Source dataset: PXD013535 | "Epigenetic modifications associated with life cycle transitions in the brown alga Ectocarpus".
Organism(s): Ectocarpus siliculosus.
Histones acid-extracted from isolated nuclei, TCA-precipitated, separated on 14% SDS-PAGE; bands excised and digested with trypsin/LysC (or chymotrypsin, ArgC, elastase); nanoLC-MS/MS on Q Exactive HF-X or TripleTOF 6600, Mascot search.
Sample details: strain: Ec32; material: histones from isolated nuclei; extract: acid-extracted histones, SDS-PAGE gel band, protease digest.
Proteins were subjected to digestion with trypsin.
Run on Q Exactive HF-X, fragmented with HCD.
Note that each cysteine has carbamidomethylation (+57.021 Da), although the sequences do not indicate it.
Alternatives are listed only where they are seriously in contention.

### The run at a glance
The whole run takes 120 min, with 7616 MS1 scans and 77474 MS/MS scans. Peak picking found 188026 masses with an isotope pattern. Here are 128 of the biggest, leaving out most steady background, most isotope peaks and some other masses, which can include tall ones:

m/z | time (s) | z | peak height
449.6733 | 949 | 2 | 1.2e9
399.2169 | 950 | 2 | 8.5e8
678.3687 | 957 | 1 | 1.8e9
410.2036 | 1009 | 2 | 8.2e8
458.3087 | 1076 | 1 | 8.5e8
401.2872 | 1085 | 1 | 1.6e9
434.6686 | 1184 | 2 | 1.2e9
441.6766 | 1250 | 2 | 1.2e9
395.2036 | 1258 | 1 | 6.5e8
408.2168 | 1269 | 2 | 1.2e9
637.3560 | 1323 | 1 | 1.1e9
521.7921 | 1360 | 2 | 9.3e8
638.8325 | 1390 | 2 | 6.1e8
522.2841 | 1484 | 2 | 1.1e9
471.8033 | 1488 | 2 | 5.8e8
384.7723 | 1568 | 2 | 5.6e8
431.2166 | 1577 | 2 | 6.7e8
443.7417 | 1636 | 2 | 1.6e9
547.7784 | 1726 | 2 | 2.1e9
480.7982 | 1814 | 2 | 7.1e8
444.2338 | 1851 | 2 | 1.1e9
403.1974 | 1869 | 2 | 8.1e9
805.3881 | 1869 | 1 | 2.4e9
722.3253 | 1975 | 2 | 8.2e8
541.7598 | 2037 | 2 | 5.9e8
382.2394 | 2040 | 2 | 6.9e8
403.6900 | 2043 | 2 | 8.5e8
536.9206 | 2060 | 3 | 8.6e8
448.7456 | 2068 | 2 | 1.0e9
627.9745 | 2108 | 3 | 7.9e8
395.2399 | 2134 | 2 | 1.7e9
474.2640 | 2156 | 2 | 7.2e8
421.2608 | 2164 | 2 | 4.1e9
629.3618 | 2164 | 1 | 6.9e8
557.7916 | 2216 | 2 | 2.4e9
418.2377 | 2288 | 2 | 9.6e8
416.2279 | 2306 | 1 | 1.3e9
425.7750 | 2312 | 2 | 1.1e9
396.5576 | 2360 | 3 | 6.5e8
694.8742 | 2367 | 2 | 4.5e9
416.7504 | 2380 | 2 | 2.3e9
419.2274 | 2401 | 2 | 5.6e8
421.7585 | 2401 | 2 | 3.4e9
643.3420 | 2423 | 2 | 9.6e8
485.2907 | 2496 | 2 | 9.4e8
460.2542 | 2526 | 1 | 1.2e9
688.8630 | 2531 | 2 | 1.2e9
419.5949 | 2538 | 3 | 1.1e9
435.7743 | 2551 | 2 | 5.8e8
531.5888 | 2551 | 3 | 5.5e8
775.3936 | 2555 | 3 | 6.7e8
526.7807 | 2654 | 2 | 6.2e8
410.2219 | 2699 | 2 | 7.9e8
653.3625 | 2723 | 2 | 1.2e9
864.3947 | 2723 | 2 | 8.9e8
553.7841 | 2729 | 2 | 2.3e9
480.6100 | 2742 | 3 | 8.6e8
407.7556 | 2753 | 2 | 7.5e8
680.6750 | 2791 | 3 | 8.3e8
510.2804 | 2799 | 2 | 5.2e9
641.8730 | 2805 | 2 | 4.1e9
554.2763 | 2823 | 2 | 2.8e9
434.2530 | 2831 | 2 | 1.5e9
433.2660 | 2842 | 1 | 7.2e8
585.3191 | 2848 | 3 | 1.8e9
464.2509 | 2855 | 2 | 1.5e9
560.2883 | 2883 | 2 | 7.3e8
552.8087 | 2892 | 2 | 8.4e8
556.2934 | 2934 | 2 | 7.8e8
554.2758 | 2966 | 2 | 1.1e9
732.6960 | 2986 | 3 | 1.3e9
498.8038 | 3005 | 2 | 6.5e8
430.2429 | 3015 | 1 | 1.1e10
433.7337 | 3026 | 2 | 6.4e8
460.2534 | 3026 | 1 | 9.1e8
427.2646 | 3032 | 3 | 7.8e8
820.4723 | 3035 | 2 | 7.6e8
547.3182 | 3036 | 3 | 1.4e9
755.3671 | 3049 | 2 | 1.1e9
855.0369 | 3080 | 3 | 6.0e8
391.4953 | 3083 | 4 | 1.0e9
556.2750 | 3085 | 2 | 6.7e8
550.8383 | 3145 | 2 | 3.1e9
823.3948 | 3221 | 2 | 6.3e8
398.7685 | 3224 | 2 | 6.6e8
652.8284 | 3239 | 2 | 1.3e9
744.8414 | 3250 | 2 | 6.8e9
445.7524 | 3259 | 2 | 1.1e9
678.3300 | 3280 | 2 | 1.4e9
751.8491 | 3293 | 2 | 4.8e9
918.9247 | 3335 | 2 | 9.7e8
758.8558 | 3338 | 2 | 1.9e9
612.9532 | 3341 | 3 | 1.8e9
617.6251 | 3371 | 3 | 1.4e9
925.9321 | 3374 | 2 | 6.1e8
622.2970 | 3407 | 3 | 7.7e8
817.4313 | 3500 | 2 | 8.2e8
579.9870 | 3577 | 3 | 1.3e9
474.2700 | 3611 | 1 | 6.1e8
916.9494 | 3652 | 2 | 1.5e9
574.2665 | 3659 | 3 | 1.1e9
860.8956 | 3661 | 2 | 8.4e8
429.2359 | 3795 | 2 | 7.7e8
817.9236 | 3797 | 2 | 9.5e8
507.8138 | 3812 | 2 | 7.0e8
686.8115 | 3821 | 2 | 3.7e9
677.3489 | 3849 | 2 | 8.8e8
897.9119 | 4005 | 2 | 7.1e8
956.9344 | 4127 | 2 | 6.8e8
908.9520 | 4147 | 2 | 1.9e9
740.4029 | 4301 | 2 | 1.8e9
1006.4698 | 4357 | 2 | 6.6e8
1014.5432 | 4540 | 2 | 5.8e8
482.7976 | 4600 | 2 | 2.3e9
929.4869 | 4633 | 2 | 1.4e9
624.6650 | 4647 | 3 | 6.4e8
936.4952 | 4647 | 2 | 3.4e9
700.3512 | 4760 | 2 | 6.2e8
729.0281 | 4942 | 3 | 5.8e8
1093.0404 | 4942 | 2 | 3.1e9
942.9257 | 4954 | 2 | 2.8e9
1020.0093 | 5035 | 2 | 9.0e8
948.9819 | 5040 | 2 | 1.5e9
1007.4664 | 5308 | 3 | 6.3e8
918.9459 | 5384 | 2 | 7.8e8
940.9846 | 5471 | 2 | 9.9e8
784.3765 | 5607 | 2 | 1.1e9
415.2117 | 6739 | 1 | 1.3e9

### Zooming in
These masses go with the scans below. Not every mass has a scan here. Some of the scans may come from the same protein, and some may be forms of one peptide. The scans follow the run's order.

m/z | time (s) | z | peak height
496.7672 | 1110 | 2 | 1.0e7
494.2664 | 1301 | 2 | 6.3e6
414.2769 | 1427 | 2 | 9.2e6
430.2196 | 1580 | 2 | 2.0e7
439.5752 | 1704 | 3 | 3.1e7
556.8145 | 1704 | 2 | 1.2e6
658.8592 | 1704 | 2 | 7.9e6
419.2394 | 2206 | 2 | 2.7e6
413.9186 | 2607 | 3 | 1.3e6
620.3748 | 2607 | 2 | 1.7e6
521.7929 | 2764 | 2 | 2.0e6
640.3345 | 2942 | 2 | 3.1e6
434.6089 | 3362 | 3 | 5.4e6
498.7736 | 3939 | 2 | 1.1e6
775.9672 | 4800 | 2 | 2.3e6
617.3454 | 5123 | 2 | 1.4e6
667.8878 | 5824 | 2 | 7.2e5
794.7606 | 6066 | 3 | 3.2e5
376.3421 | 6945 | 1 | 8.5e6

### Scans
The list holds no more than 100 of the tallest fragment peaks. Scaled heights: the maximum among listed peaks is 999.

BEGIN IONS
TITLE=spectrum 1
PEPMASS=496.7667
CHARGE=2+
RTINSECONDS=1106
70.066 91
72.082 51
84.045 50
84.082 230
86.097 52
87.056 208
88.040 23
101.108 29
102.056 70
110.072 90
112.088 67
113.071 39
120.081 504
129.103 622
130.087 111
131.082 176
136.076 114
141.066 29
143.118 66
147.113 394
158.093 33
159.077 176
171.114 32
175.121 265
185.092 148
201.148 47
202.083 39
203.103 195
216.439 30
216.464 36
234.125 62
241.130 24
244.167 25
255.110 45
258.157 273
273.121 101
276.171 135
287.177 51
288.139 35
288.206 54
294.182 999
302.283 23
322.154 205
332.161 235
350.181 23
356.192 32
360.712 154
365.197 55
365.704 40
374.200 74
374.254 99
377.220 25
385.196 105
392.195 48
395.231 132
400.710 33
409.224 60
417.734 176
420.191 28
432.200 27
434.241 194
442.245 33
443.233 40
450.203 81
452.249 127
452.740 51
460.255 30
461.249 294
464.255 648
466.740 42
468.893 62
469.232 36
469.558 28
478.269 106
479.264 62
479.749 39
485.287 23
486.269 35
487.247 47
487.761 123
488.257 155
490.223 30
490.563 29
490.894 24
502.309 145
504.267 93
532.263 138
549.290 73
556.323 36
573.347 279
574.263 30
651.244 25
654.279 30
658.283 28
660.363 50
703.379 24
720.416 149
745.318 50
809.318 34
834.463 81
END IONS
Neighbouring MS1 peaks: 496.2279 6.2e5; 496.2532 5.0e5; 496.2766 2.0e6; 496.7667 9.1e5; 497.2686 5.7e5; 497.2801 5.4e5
Identified fragments: 84.045 is imm(Q-NH3), 87.056 is imm(N), 112.088 is imm(R-NH3), 120.081 is imm(F), 131.082 is a2, 141.066 is b2-H2O, 158.093 is y1-NH3, 159.077 is b2, 175.121 is y1, 255.110 is b3-H2O, 273.121 is b3, 287.177 is y5 2+, 360.712 is y6 2+, 374.254 is y3, 392.195 is a4, 400.710 is b8-H2O 2+, 409.224 is y7-NH3 2+, 417.734 is y7 2+, 420.191 is b4, 452.249 is y8-H2O 2+, 452.740 is y8-NH3 2+, 461.249 is y8 2+, 485.287 is y4-NH3, 487.761 is p-H2O 2+, 488.257 is p-NH3 2+, 502.309 is y4, 556.323 is y5-NH3, 573.347 is y5, 720.416 is y6, 834.463 is y7
Assignment: ASNFAQGK(me)R
Probability correct: 90%
Source protein: 60S ribosomal protein L44 (Esi_0309_0038, D7FWP4)

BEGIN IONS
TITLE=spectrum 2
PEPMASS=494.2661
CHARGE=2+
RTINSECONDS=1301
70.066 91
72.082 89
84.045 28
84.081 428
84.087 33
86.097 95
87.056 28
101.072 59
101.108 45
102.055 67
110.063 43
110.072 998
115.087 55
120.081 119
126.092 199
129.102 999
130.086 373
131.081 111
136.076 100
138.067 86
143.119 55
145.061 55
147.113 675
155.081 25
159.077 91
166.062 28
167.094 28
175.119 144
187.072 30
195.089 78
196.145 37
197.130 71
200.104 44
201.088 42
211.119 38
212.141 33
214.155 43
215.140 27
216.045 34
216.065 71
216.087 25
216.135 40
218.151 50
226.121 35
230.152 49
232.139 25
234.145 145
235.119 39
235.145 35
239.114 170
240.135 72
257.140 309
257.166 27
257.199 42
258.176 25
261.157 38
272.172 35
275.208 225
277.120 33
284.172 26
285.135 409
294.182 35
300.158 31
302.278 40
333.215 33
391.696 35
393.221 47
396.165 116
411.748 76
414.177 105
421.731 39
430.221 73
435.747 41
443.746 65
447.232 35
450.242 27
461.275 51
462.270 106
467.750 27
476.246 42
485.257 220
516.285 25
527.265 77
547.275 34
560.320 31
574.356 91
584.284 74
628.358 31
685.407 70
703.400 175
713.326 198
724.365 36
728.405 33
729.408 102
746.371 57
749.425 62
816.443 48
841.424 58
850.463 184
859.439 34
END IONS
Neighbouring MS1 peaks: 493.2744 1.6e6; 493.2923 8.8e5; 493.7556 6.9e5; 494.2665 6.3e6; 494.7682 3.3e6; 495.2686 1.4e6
Identified fragments: 84.045 is imm(E-H2O), 84.081 is imm(K-NH3), 86.097 is imm(L/I), 101.108 is imm(K), 102.055 is imm(E), 110.072 is imm(H), 120.081 is imm(F), 129.102 is y1-H2O, 130.086 is y1-NH3, 147.113 is y1, 159.077 is int. GE-CO, 187.072 is int. GE, 257.140 is a2, 257.199 is y2-H2O, 275.208 is y2, 277.120 is int. FE, 285.135 is b2, 300.158 is int. ELG, 396.165 is b3-H2O, 414.177 is b3, 461.275 is y4, 485.257 is p-H2O 2+, 527.265 is b4, 574.356 is y5, 584.284 is b5, 703.400 is y6, 713.326 is b6, 841.424 is b7, 850.463 is y7
Assignment: HFELGEKK
Probability correct: 99%
Source protein: 60S ribosomal protein L44 (Esi_0309_0038, D7FWP4)

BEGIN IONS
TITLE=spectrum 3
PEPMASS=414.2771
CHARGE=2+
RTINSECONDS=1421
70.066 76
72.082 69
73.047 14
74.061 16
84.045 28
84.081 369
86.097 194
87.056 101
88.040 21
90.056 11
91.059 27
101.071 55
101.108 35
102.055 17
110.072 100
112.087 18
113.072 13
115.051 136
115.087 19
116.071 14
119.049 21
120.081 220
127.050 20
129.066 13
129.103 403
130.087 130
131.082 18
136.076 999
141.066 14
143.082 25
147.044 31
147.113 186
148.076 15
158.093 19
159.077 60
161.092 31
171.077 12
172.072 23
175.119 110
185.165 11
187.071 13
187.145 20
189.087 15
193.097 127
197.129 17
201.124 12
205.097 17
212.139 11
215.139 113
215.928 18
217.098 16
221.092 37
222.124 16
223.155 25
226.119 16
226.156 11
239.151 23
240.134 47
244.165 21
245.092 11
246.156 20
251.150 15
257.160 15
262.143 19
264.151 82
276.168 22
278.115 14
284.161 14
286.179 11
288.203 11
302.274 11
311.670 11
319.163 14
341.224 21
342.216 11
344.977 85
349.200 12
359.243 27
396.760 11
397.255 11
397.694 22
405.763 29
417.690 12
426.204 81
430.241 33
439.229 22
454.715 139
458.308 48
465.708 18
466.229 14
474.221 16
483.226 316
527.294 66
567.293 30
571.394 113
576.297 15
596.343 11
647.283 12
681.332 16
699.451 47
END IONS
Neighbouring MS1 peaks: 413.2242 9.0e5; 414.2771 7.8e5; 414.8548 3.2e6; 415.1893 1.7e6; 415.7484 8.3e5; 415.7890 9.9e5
Identified fragments: 72.082 is imm(V), 84.045 is imm(Q-NH3), 84.081 is imm(K-NH3), 86.097 is imm(L/I), 101.071 is imm(Q), 101.108 is a1, 112.087 is imm(R-NH3), 158.093 is y1-NH3, 175.119 is y1, 226.156 is b4-H2O 2+, 239.151 is b2-H2O, 240.134 is b2-NH3, 246.156 is y2, 257.160 is b2, 342.216 is y3-NH3, 359.243 is y3, 405.763 is p-NH3 2+, 458.308 is y4, 571.394 is y5, 699.451 is y6
Assignment: KQLVIAR
Probability correct: 90%
Source protein: 60S ribosomal protein L44 (Esi_0309_0038, D7FWP4)

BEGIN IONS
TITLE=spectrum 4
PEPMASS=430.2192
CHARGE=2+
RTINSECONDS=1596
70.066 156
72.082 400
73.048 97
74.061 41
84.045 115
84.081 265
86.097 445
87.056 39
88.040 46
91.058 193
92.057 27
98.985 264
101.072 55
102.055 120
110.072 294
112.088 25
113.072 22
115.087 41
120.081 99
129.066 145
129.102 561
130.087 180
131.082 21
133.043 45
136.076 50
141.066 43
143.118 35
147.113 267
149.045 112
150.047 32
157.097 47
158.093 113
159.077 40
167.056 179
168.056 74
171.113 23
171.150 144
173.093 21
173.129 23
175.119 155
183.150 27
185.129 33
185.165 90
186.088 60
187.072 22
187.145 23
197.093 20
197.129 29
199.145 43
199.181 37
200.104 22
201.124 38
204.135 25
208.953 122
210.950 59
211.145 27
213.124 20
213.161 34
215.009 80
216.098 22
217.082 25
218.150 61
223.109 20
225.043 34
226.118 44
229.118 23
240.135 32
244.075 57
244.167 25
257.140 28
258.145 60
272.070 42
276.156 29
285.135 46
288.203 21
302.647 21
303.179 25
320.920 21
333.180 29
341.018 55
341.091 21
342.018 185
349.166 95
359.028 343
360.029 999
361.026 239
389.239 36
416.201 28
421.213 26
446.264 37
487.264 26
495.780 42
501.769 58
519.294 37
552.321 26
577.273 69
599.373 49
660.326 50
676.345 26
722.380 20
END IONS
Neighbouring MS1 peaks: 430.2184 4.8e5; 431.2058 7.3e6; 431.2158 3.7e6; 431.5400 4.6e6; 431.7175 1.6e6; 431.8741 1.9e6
Against scan 2, the neutral mass is about 128.09 Da lighter. Shared peaks include that scan's b2 and y1. Moved by the same mass: scan 2's y4 to 333.180 (y3 here), y5 to 446.264 (y4 here), y7 to 722.380 (y6 here).
Identified fragments: 84.045 is imm(E-H2O), 84.081 is imm(K-NH3), 86.097 is imm(L/I), 102.055 is imm(E), 110.072 is imm(H), 120.081 is imm(F), 129.102 is y1-H2O, 130.087 is y1-NH3, 147.113 is y1, 257.140 is a2, 258.145 is y2-H2O, 276.156 is y2, 285.135 is b2, 333.180 is y3, 421.213 is p-H2O 2+, 446.264 is y4, 722.380 is y6
Assignment: HFELGEK
Probability correct: 98%
Source protein: 60S ribosomal protein L44 (Esi_0309_0038, D7FWP4)

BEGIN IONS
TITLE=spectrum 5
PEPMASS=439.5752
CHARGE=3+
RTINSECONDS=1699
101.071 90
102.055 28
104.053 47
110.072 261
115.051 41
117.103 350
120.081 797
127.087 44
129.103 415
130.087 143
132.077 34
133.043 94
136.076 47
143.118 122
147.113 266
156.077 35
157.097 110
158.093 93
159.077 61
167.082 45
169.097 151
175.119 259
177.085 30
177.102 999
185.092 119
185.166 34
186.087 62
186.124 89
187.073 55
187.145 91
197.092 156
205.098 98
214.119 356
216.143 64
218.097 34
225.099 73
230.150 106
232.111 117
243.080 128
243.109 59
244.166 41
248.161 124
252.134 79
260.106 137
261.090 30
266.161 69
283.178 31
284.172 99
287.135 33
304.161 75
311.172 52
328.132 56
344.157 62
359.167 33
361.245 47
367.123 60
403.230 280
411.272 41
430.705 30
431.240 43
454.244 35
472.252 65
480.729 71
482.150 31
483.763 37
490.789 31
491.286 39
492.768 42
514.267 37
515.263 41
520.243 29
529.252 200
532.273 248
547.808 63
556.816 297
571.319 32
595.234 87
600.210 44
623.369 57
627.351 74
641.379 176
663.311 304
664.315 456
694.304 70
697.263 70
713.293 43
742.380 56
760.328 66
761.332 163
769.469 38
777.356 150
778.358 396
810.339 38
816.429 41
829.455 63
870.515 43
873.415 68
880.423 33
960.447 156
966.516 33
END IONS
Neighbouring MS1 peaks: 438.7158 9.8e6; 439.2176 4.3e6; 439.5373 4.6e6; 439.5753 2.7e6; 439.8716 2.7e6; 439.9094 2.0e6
Identified fragments: 101.071 is imm(Q), 110.072 is imm(H), 120.081 is imm(F), 129.103 is y1-H2O, 130.087 is y1-NH3, 147.113 is y1, 177.102 is a2, 205.098 is b2, 243.109 is int. GGQ, 266.161 is y2-H2O, 284.172 is y2, 287.135 is int. GQT, 344.157 is int. GGQT, 431.240 is y3, 490.789 is y8-H2O 2+, 547.808 is y10-H2O 2+, 556.816 is y10 2+, 641.379 is y5, 769.469 is y6, 870.515 is y7
Assignment: GFGGQTKPIFHK
Probability correct: 99%
Source protein: 60S ribosomal protein L44 (Esi_0309_0038, D7FWP4)
Further peaks fit a co-eluting peptide: VNMEVER, charge 2, m/z 438.72; its peaks: 175.119 is y1, 214.119 is b2, 304.161 is y2, 403.230 is y3, 532.273 is y4, 663.311 is y5, 777.356 is y6

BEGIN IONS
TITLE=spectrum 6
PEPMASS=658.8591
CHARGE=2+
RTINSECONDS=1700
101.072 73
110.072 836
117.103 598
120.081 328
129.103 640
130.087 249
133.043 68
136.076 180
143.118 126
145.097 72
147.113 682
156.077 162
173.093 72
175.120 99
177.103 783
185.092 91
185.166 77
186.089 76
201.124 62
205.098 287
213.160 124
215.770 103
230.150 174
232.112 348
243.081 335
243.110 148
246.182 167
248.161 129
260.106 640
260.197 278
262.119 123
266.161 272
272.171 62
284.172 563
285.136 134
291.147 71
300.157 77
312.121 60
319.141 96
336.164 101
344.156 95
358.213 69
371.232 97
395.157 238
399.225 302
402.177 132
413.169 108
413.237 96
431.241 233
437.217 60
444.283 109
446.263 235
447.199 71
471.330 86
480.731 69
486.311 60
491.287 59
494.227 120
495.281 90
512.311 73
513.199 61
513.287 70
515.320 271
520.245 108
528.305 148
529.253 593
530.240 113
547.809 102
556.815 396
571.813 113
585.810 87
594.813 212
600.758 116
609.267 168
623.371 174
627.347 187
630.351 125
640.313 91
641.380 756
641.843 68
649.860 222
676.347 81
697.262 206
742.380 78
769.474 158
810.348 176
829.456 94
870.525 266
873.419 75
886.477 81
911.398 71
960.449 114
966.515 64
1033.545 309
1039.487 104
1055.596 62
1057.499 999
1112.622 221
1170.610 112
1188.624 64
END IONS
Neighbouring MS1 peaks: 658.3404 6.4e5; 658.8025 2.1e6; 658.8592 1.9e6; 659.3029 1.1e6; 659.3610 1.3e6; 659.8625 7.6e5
Same neutral mass as scan 5, in a different charge state and at about the same time. Recurring here: scan 5's b2, y1, y2, y3, y5, y6, y7 and y10 2+.
Identified fragments: 101.072 is imm(Q), 110.072 is imm(H), 120.081 is imm(F), 129.103 is y1-H2O, 130.087 is y1-NH3, 147.113 is y1, 177.103 is a2, 205.098 is b2, 243.110 is int. GGQ, 262.119 is b3, 266.161 is y2-H2O, 284.172 is y2, 291.147 is a4, 319.141 is b4, 344.156 is int. GGQT, 358.213 is int. PIF, 431.241 is y3, 447.199 is b5, 486.311 is int. KPIF, 491.287 is y8-NH3 2+, 528.305 is y9 2+, 530.240 is b6-H2O, 547.809 is y10-H2O 2+, 556.815 is y10 2+, 585.810 is b11 2+, 630.351 is y11 2+, 641.380 is y5, 649.860 is p-H2O 2+, 676.347 is b7, 769.474 is y6, 870.525 is y7, 886.477 is b9, 1033.545 is b10, 1055.596 is y9, 1112.622 is y10, 1170.610 is b11
Assignment: GFGGQTKPIFHK
Probability correct: 99%
Source protein: 60S ribosomal protein L44 (Esi_0309_0038, D7FWP4)
Further peaks fit a co-eluting peptide: VCPSMDHEITK, charge 2, m/z 658.80; its peaks: 248.161 is y2, 260.106 is b2, 627.347 is y5, 873.419 is y7, 960.449 is y8, 1057.499 is y9

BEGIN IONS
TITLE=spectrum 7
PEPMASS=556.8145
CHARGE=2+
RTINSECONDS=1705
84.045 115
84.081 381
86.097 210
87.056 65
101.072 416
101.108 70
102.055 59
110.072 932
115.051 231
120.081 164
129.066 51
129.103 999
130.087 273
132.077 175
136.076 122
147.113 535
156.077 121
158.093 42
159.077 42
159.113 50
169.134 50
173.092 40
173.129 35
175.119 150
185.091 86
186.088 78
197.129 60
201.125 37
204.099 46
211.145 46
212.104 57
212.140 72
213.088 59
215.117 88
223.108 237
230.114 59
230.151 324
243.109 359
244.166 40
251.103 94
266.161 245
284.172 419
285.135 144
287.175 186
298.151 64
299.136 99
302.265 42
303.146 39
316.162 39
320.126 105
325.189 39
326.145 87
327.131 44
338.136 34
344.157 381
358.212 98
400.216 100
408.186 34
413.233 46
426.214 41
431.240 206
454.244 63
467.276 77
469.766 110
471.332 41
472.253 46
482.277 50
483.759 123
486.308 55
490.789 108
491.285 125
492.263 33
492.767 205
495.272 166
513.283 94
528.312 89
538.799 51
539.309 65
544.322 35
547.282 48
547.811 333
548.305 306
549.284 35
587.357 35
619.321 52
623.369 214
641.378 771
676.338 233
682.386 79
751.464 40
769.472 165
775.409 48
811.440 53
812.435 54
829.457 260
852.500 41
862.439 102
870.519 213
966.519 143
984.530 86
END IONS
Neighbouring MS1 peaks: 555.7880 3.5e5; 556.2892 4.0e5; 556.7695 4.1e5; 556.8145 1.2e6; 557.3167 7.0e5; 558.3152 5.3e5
Against scan 6, this peptide measures about 204.09 Da lighter. The two peak together, so the shorter may have broken off the longer in the ion source. Recurring here: that scan's y1, y2, y3, y5, y6 and y7. Shifted by that mass: scan 6's b4 to 115.051 (b2 here), b5 to 243.109 (b3 here), b7 to 472.253 (b5 here), b9 to 682.386 (b7 here), b10 to 829.457 (b8 here).
Identified fragments: 84.045 is imm(Q-NH3), 84.081 is imm(K-NH3), 86.097 is imm(L/I), 87.056 is a2, 101.072 is imm(Q), 101.108 is imm(K), 110.072 is imm(H), 115.051 is b2, 120.081 is imm(F), 129.103 is y1-H2O, 130.087 is y1-NH3, 147.113 is y1, 158.093 is int. GQ-CO, 186.088 is int. GQ, 211.145 is int. PI, 212.104 is int. QT-H2O, 212.140 is int. TK-H2O, 215.117 is a3, 230.114 is int. QT, 230.151 is int. TK, 243.109 is b3, 266.161 is y2-H2O, 284.172 is y2, 285.135 is int. FH, 316.162 is a4, 326.145 is b4-H2O, 327.131 is b4-NH3, 344.157 is b4, 358.212 is int. PIF, 413.233 is y3-H2O, 431.240 is y3, 454.244 is b5-H2O, 472.253 is b5, 483.759 is b9 2+, 486.308 is int. KPIF, 490.789 is y8-H2O 2+, 491.285 is y8-NH3 2+, 495.272 is int. PIFH, 544.322 is y4, 547.811 is p-H2O 2+, 548.305 is p-NH3 2+, 641.378 is y5, 682.386 is b7, 769.472 is y6, 811.440 is b8-H2O, 812.435 is b8-NH3, 829.457 is b8, 870.519 is y7, 966.519 is b9
Assignment: GGQTKPIFHK
Probability correct: 99%
Source protein: 60S ribosomal protein L44 (Esi_0309_0038, D7FWP4)

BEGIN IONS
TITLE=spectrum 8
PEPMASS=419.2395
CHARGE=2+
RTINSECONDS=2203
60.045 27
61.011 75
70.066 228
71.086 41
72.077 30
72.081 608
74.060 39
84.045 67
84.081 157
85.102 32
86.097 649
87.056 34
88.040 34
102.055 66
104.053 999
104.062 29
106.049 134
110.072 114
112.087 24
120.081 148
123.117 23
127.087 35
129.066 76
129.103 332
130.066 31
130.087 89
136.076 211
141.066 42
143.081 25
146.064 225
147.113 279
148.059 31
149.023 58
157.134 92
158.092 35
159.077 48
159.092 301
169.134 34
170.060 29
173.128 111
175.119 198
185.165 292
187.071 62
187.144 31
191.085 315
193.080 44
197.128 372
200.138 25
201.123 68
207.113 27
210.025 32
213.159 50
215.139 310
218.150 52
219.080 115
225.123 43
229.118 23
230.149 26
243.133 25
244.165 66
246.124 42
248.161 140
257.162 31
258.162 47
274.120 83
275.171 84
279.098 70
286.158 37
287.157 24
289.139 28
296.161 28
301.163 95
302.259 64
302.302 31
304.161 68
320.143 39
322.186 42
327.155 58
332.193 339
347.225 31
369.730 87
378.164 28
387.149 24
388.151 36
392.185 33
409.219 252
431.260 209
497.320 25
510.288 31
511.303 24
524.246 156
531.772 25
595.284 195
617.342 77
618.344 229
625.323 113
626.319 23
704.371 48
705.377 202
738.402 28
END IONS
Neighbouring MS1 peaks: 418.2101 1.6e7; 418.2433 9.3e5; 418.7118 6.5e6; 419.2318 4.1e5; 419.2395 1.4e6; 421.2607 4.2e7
Identified fragments: 72.081 is imm(V), 74.060 is imm(T), 84.081 is imm(K-NH3), 86.097 is imm(L/I), 88.040 is imm(D), 129.103 is y1-H2O, 130.087 is y1-NH3, 136.076 is imm(Y), 147.113 is y1, 185.165 is a2, 213.159 is b2, 230.149 is y2-H2O, 248.161 is y2, 304.161 is y5-H2O 2+, 347.225 is y3, 378.164 is int. DYV, 510.288 is y4, 625.323 is y5, 738.402 is y6
Assignment: VLDYVTK
Probability correct: 99%
Source protein: Chorein N-terminal domain-containing protein (Esi_0094_0094, D7G938)
Further peaks fit a co-eluting peptide: MSWVGGAK, charge 2, m/z 418.21; its peaks: 218.150 is y2, 219.080 is b2, 275.171 is y3, 332.193 is y4, 431.260 is y5, 617.342 is y6, 704.371 is y7

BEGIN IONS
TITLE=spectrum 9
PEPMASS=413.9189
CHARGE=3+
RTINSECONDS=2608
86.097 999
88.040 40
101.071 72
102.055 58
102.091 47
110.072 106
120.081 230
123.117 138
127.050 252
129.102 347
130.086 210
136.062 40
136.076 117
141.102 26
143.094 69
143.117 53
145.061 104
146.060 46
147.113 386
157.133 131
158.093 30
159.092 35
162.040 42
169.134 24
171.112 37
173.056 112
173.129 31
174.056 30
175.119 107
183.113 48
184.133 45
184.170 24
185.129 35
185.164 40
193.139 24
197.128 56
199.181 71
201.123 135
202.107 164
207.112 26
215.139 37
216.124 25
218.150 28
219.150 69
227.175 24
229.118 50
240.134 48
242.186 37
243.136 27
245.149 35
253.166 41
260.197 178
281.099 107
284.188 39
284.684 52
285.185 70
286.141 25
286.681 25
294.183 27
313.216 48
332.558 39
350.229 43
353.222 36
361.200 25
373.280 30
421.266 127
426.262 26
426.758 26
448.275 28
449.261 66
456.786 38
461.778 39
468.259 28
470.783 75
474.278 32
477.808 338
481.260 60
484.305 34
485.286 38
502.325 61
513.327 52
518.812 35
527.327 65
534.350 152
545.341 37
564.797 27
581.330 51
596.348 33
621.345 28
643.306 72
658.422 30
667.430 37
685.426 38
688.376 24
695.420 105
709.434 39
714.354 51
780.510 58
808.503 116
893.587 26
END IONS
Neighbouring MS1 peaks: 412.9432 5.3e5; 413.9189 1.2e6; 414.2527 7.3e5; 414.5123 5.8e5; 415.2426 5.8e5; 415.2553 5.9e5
Identified fragments: 86.097 is imm(L/I), 88.040 is imm(D), 129.102 is y1-H2O, 130.086 is y1-NH3, 145.061 is a2, 147.113 is y1, 173.056 is b2, 242.186 is y2-H2O, 260.197 is y2, 286.141 is b3, 421.266 is y8 2+, 477.808 is y9 2+, 534.350 is y10 2+, 685.426 is y7
Assignment: GDLIRPTGAVLK
Probability correct: 99%
Source protein: Chorein N-terminal domain-containing protein (Esi_0094_0094, D7G938)

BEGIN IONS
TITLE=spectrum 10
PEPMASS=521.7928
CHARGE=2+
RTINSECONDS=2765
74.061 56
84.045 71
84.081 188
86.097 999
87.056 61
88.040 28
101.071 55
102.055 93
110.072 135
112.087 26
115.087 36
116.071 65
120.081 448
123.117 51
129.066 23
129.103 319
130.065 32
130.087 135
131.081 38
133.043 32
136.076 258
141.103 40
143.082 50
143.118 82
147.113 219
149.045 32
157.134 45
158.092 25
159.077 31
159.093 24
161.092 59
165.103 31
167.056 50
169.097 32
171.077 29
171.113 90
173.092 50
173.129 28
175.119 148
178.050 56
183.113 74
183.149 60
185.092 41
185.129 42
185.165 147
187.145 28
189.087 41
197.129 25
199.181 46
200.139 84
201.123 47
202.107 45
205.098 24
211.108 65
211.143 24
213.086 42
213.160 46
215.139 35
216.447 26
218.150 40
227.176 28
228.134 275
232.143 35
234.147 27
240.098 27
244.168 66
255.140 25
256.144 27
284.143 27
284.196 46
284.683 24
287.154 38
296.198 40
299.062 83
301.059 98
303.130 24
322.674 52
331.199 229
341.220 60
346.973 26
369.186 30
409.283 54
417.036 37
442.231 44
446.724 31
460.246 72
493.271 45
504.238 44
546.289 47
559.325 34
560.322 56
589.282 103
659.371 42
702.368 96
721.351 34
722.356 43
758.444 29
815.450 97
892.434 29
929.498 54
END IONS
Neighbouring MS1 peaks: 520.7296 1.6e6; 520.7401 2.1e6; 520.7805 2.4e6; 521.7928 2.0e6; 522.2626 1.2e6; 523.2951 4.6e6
Identified fragments: 84.045 is imm(E-H2O), 84.081 is imm(K-NH3), 86.097 is imm(L/I), 87.056 is imm(N), 102.055 is imm(E), 129.103 is y1-H2O, 130.087 is y1-NH3, 147.113 is y1, 200.139 is a2, 211.108 is b2-NH3, 228.134 is b2, 234.147 is y2, 331.199 is y3, 341.220 is b3, 442.231 is y4-H2O, 460.246 is y4, 589.282 is y5, 702.368 is y6, 815.450 is y7, 929.498 is y8
Assignment: INLIEEPSK
Probability correct: 99%
Source protein: Chorein N-terminal domain-containing protein (Esi_0094_0094, D7G938)

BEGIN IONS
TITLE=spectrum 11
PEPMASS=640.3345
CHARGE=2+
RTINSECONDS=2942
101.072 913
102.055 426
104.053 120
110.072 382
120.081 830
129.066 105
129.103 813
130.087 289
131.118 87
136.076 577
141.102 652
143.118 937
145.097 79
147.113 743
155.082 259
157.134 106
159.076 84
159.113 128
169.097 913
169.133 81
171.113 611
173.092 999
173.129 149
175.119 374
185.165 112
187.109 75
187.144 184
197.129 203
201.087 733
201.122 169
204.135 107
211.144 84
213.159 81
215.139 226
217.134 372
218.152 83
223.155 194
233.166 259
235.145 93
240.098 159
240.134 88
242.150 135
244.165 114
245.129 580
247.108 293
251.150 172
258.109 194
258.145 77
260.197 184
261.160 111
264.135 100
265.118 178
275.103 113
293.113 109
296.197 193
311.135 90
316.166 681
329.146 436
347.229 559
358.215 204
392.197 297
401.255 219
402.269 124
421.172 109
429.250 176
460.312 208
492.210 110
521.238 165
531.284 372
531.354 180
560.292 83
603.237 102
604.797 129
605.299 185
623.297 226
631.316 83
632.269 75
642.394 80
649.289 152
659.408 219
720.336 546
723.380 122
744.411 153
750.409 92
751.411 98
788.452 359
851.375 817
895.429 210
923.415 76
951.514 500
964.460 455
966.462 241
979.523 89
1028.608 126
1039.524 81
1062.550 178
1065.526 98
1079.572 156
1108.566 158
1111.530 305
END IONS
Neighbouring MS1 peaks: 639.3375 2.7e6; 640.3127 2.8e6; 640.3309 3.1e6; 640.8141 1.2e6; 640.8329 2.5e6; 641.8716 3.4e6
Identified fragments: 101.072 is imm(Q), 102.055 is imm(E), 129.103 is y1-H2O, 130.087 is y1-NH3, 136.076 is imm(Y), 147.113 is y1, 173.092 is a2, 201.087 is b2, 260.197 is y2, 311.135 is b3-H2O, 329.146 is b3, 347.229 is y3, 421.172 is int. EQY, 460.312 is y4, 492.210 is b4, 531.284 is y9-H2O 2+, 531.354 is y5, 603.237 is b5-H2O, 659.408 is y6, 788.452 is y7, 951.514 is y8, 1062.550 is y9-NH3, 1079.572 is y9
Assignment: AEQYEQALSLK
Probability correct: 90%
Source protein: Chorein N-terminal domain-containing protein (Esi_0094_0094, D7G938)

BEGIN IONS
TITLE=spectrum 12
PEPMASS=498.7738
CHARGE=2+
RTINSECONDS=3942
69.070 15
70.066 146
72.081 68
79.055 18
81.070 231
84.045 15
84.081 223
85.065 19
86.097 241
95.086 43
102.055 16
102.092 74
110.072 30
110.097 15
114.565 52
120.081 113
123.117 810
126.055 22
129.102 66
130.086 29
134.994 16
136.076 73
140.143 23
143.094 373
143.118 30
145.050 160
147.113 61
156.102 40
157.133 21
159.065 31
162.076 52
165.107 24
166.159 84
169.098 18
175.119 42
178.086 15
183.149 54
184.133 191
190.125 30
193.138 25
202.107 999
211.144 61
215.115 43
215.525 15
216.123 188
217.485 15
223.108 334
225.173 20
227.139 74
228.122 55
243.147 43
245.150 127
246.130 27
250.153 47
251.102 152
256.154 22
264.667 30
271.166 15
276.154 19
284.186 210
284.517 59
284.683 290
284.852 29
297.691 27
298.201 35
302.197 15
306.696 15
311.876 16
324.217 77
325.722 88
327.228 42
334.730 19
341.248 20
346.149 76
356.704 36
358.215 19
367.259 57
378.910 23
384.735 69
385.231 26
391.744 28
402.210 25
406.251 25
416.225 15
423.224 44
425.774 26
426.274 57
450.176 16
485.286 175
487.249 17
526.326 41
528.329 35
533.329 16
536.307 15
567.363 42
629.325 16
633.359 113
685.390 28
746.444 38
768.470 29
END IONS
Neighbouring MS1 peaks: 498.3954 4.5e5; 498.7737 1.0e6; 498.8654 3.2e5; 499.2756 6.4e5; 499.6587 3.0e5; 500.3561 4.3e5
Identified fragments: 70.066 is imm(P), 84.045 is imm(E-H2O), 84.081 is imm(K-NH3), 86.097 is imm(L/I), 102.055 is imm(E), 120.081 is imm(F), 129.102 is y1-H2O, 130.086 is y1-NH3, 136.076 is imm(Y), 147.113 is y1, 223.108 is a2, 251.102 is b2, 276.154 is y2, 423.224 is y3, 536.307 is y4, 633.359 is y5, 746.444 is y6
Assignment: SYLPLFEK
Probability correct: 99%
Source protein: Chorein N-terminal domain-containing protein (Esi_0094_0094, D7G938)

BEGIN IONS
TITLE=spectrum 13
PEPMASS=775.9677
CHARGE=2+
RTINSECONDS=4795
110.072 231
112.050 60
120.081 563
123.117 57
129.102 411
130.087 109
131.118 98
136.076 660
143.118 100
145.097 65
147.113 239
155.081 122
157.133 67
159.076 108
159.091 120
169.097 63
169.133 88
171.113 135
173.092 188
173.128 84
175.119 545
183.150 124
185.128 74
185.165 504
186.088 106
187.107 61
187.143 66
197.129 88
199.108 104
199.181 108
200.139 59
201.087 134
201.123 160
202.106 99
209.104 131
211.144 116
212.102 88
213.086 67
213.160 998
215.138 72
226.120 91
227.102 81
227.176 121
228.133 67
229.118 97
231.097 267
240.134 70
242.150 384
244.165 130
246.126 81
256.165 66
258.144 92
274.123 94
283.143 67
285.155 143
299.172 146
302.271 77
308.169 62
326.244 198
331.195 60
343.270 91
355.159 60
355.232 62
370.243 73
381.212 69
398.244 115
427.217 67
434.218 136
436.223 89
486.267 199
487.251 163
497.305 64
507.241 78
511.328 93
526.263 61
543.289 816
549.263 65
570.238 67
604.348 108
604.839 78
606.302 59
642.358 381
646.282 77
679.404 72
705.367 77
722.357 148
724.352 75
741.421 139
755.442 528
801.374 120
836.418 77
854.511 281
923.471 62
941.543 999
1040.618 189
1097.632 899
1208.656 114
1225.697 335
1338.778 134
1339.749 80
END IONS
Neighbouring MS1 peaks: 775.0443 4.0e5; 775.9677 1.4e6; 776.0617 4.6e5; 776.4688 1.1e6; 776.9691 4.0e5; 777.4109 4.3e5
Identified fragments: 155.081 is int. GP, 169.097 is int. VS-H2O, 169.133 is int. PV-CO, 175.119 is y1, 185.165 is a2, 186.088 is int. QG, 187.107 is int. VS, 197.129 is int. PV, 199.181 is int. LL-CO, 213.160 is b2, 227.176 is int. LL, 242.150 is int. LQ, 285.155 is int. QGV, 299.172 is int. LQG, 326.244 is b3, 355.232 is int. LLQ, 398.244 is int. LQGV, 486.267 is y4, 511.328 is b5, 526.263 is y5-NH3, 543.289 is y5, 604.348 is y12-H2O 2+, 604.839 is y12-NH3 2+, 642.358 is y6, 755.442 is y7, 854.511 is y8, 941.543 is y9, 1040.618 is y10, 1097.632 is y11, 1208.656 is y12-NH3, 1225.697 is y12, 1338.778 is y13
Assignment: VLLQGVSVLVGPVDR
Probability correct: 99%
Source protein: Chorein N-terminal domain-containing protein (Esi_0094_0094, D7G938)

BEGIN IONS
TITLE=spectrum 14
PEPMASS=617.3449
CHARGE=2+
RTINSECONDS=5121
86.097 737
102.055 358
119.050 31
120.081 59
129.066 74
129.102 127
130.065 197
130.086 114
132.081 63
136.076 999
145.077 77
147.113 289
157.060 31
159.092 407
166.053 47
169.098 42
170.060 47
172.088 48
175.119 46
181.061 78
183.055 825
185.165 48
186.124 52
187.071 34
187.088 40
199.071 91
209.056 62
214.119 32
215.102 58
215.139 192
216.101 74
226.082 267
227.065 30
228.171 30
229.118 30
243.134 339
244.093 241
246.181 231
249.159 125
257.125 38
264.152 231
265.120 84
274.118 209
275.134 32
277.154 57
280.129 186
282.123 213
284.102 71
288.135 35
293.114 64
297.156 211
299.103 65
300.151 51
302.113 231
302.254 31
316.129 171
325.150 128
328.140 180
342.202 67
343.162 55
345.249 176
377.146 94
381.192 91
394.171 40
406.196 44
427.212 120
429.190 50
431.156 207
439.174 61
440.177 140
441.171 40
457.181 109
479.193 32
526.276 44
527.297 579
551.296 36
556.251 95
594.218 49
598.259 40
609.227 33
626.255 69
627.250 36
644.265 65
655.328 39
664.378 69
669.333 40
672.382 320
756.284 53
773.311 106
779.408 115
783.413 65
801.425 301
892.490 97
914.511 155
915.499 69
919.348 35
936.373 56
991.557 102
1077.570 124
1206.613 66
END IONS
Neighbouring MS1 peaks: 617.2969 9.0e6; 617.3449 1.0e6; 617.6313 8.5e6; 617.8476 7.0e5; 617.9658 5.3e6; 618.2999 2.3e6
Identified fragments: 86.097 is imm(L/I), 102.055 is imm(E), 120.081 is imm(F), 175.119 is y1, 215.139 is a2, 243.134 is b2, 342.202 is b3, 551.296 is y4, 664.378 is y5, 779.408 is y6, 892.490 is y7, 991.557 is y8
Assignment: LEVLDLFTQR
Probability correct: 90%
Source protein: a variant or close relative of Chorein N-terminal domain-containing protein (Esi_0094_0094, D7G938)

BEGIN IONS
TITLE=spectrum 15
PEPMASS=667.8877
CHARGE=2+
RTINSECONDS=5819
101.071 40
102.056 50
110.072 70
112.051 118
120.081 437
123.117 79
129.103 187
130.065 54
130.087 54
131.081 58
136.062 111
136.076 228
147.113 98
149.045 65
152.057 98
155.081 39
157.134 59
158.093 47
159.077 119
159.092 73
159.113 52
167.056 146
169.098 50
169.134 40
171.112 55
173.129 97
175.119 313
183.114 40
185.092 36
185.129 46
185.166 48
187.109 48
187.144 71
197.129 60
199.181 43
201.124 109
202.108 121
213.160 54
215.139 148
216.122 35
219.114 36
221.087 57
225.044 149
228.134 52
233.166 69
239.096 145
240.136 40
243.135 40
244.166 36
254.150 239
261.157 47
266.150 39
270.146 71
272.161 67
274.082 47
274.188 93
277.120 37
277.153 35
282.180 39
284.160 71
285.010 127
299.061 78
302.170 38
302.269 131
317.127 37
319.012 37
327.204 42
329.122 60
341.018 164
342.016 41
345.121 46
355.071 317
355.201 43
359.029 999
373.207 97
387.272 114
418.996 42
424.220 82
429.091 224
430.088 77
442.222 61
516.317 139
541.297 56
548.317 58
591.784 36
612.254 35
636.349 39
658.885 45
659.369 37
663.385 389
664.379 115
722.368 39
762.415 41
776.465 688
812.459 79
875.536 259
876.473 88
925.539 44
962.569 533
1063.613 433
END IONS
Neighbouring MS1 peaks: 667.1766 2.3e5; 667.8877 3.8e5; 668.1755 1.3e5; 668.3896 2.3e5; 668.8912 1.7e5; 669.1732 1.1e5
Identified fragments: 102.056 is imm(E), 120.081 is imm(F), 131.081 is a2, 158.093 is y1-NH3, 159.077 is b2, 175.119 is y1, 244.166 is a3, 254.150 is b3-H2O, 272.161 is b3, 274.188 is y2, 284.160 is int. SLT-H2O, 302.170 is int. SLT, 355.201 is b4-H2O, 373.207 is b4, 387.272 is y3, 516.317 is y4, 541.297 is b6-H2O, 658.885 is p-H2O 2+, 659.369 is p-NH3 2+, 663.385 is y5, 776.465 is y6, 875.536 is y7, 962.569 is y8, 1063.613 is y9
Assignment: ASLTSVLFELVR
Probability correct: 99%
Source protein: a variant or close relative of Chorein N-terminal domain-containing protein (Esi_0094_0094, D7G938)

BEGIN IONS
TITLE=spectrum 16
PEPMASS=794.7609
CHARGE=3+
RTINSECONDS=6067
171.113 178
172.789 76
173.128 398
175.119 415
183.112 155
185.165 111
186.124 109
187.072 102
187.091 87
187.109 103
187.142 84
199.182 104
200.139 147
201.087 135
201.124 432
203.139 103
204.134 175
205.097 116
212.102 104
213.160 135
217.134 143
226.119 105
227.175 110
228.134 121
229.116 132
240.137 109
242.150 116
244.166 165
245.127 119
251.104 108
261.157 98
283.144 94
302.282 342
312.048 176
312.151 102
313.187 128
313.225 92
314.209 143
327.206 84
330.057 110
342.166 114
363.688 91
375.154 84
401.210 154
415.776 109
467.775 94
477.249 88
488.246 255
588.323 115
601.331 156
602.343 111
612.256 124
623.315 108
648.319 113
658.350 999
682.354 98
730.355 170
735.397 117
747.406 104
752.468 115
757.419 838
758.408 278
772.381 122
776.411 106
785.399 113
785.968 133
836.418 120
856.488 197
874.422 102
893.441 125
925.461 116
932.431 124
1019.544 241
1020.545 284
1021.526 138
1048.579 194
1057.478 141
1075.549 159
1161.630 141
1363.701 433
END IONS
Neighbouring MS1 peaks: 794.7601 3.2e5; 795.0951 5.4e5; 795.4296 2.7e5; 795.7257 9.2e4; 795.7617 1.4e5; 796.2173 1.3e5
Identified fragments: 173.128 is a2, 175.119 is y1, 183.112 is b2-H2O, 201.124 is b2, 314.209 is b3, 401.210 is y3, 488.246 is y4, 601.331 is y5, 658.350 is y6, 682.354 is b13 2+, 757.419 is y7, 856.488 is y8, 1019.544 is y9, 1020.545 is y9 iso1, 1048.579 is b10, 1363.701 is b13
Assignment: SLLLNALHDALSDYVVGLSPER
Probability correct: 99%
Source protein: Chorein N-terminal domain-containing protein (Esi_0094_0094, D7G938)

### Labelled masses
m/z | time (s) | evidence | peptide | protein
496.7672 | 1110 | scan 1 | ASNFAQGK(me)R | 60S ribosomal protein L44 (D7FWP4)
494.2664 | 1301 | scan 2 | HFELGEKK | 60S ribosomal protein L44 (D7FWP4)
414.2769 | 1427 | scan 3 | KQLVIAR | 60S ribosomal protein L44 (D7FWP4)
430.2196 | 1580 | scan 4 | HFELGEK | 60S ribosomal protein L44 (D7FWP4)
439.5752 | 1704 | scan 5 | GFGGQTKPIFHK | 60S ribosomal protein L44 (D7FWP4)
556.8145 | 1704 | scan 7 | GGQTKPIFHK | 60S ribosomal protein L44 (D7FWP4)
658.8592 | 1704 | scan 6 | GFGGQTKPIFHK | 60S ribosomal protein L44 (D7FWP4)
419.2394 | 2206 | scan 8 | VLDYVTK | Chorein N-terminal domain-containing protein (D7G938)
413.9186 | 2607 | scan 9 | GDLIRPTGAVLK | Chorein N-terminal domain-containing protein (D7G938)
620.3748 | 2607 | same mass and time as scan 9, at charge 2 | GDLIRPTGAVLK | Chorein N-terminal domain-containing protein (D7G938)
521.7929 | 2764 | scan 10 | INLIEEPSK | Chorein N-terminal domain-containing protein (D7G938)
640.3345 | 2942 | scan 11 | AEQYEQALSLK | Chorein N-terminal domain-containing protein (D7G938)
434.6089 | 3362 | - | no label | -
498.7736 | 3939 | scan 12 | SYLPLFEK | Chorein N-terminal domain-containing protein (D7G938)
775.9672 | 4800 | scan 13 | VLLQGVSVLVGPVDR | Chorein N-terminal domain-containing protein (D7G938)
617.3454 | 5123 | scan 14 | LEVLDLFTQR | a variant or close relative of Chorein N-terminal domain-containing protein (D7G938)
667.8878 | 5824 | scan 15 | ASLTSVLFELVR | a variant or close relative of Chorein N-terminal domain-containing protein (D7G938)
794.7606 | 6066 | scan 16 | SLLLNALHDALSDYVVGLSPER | Chorein N-terminal domain-containing protein (D7G938)
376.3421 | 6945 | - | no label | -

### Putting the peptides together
- Scans 1, 2, 3, 4, 5, 6 and 7: 6 peptides of 60S ribosomal protein L44 (Esi_0309_0038, D7FWP4). These scans cover residues 67-75, 83-94, 115-121 and 124-131 of its 138 residues.
- Scans 8, 9, 10, 11, 12, 13, 14, 15 and 16: 9 peptides of Chorein N-terminal domain-containing protein (Esi_0094_0094, D7G938) or of its close relatives.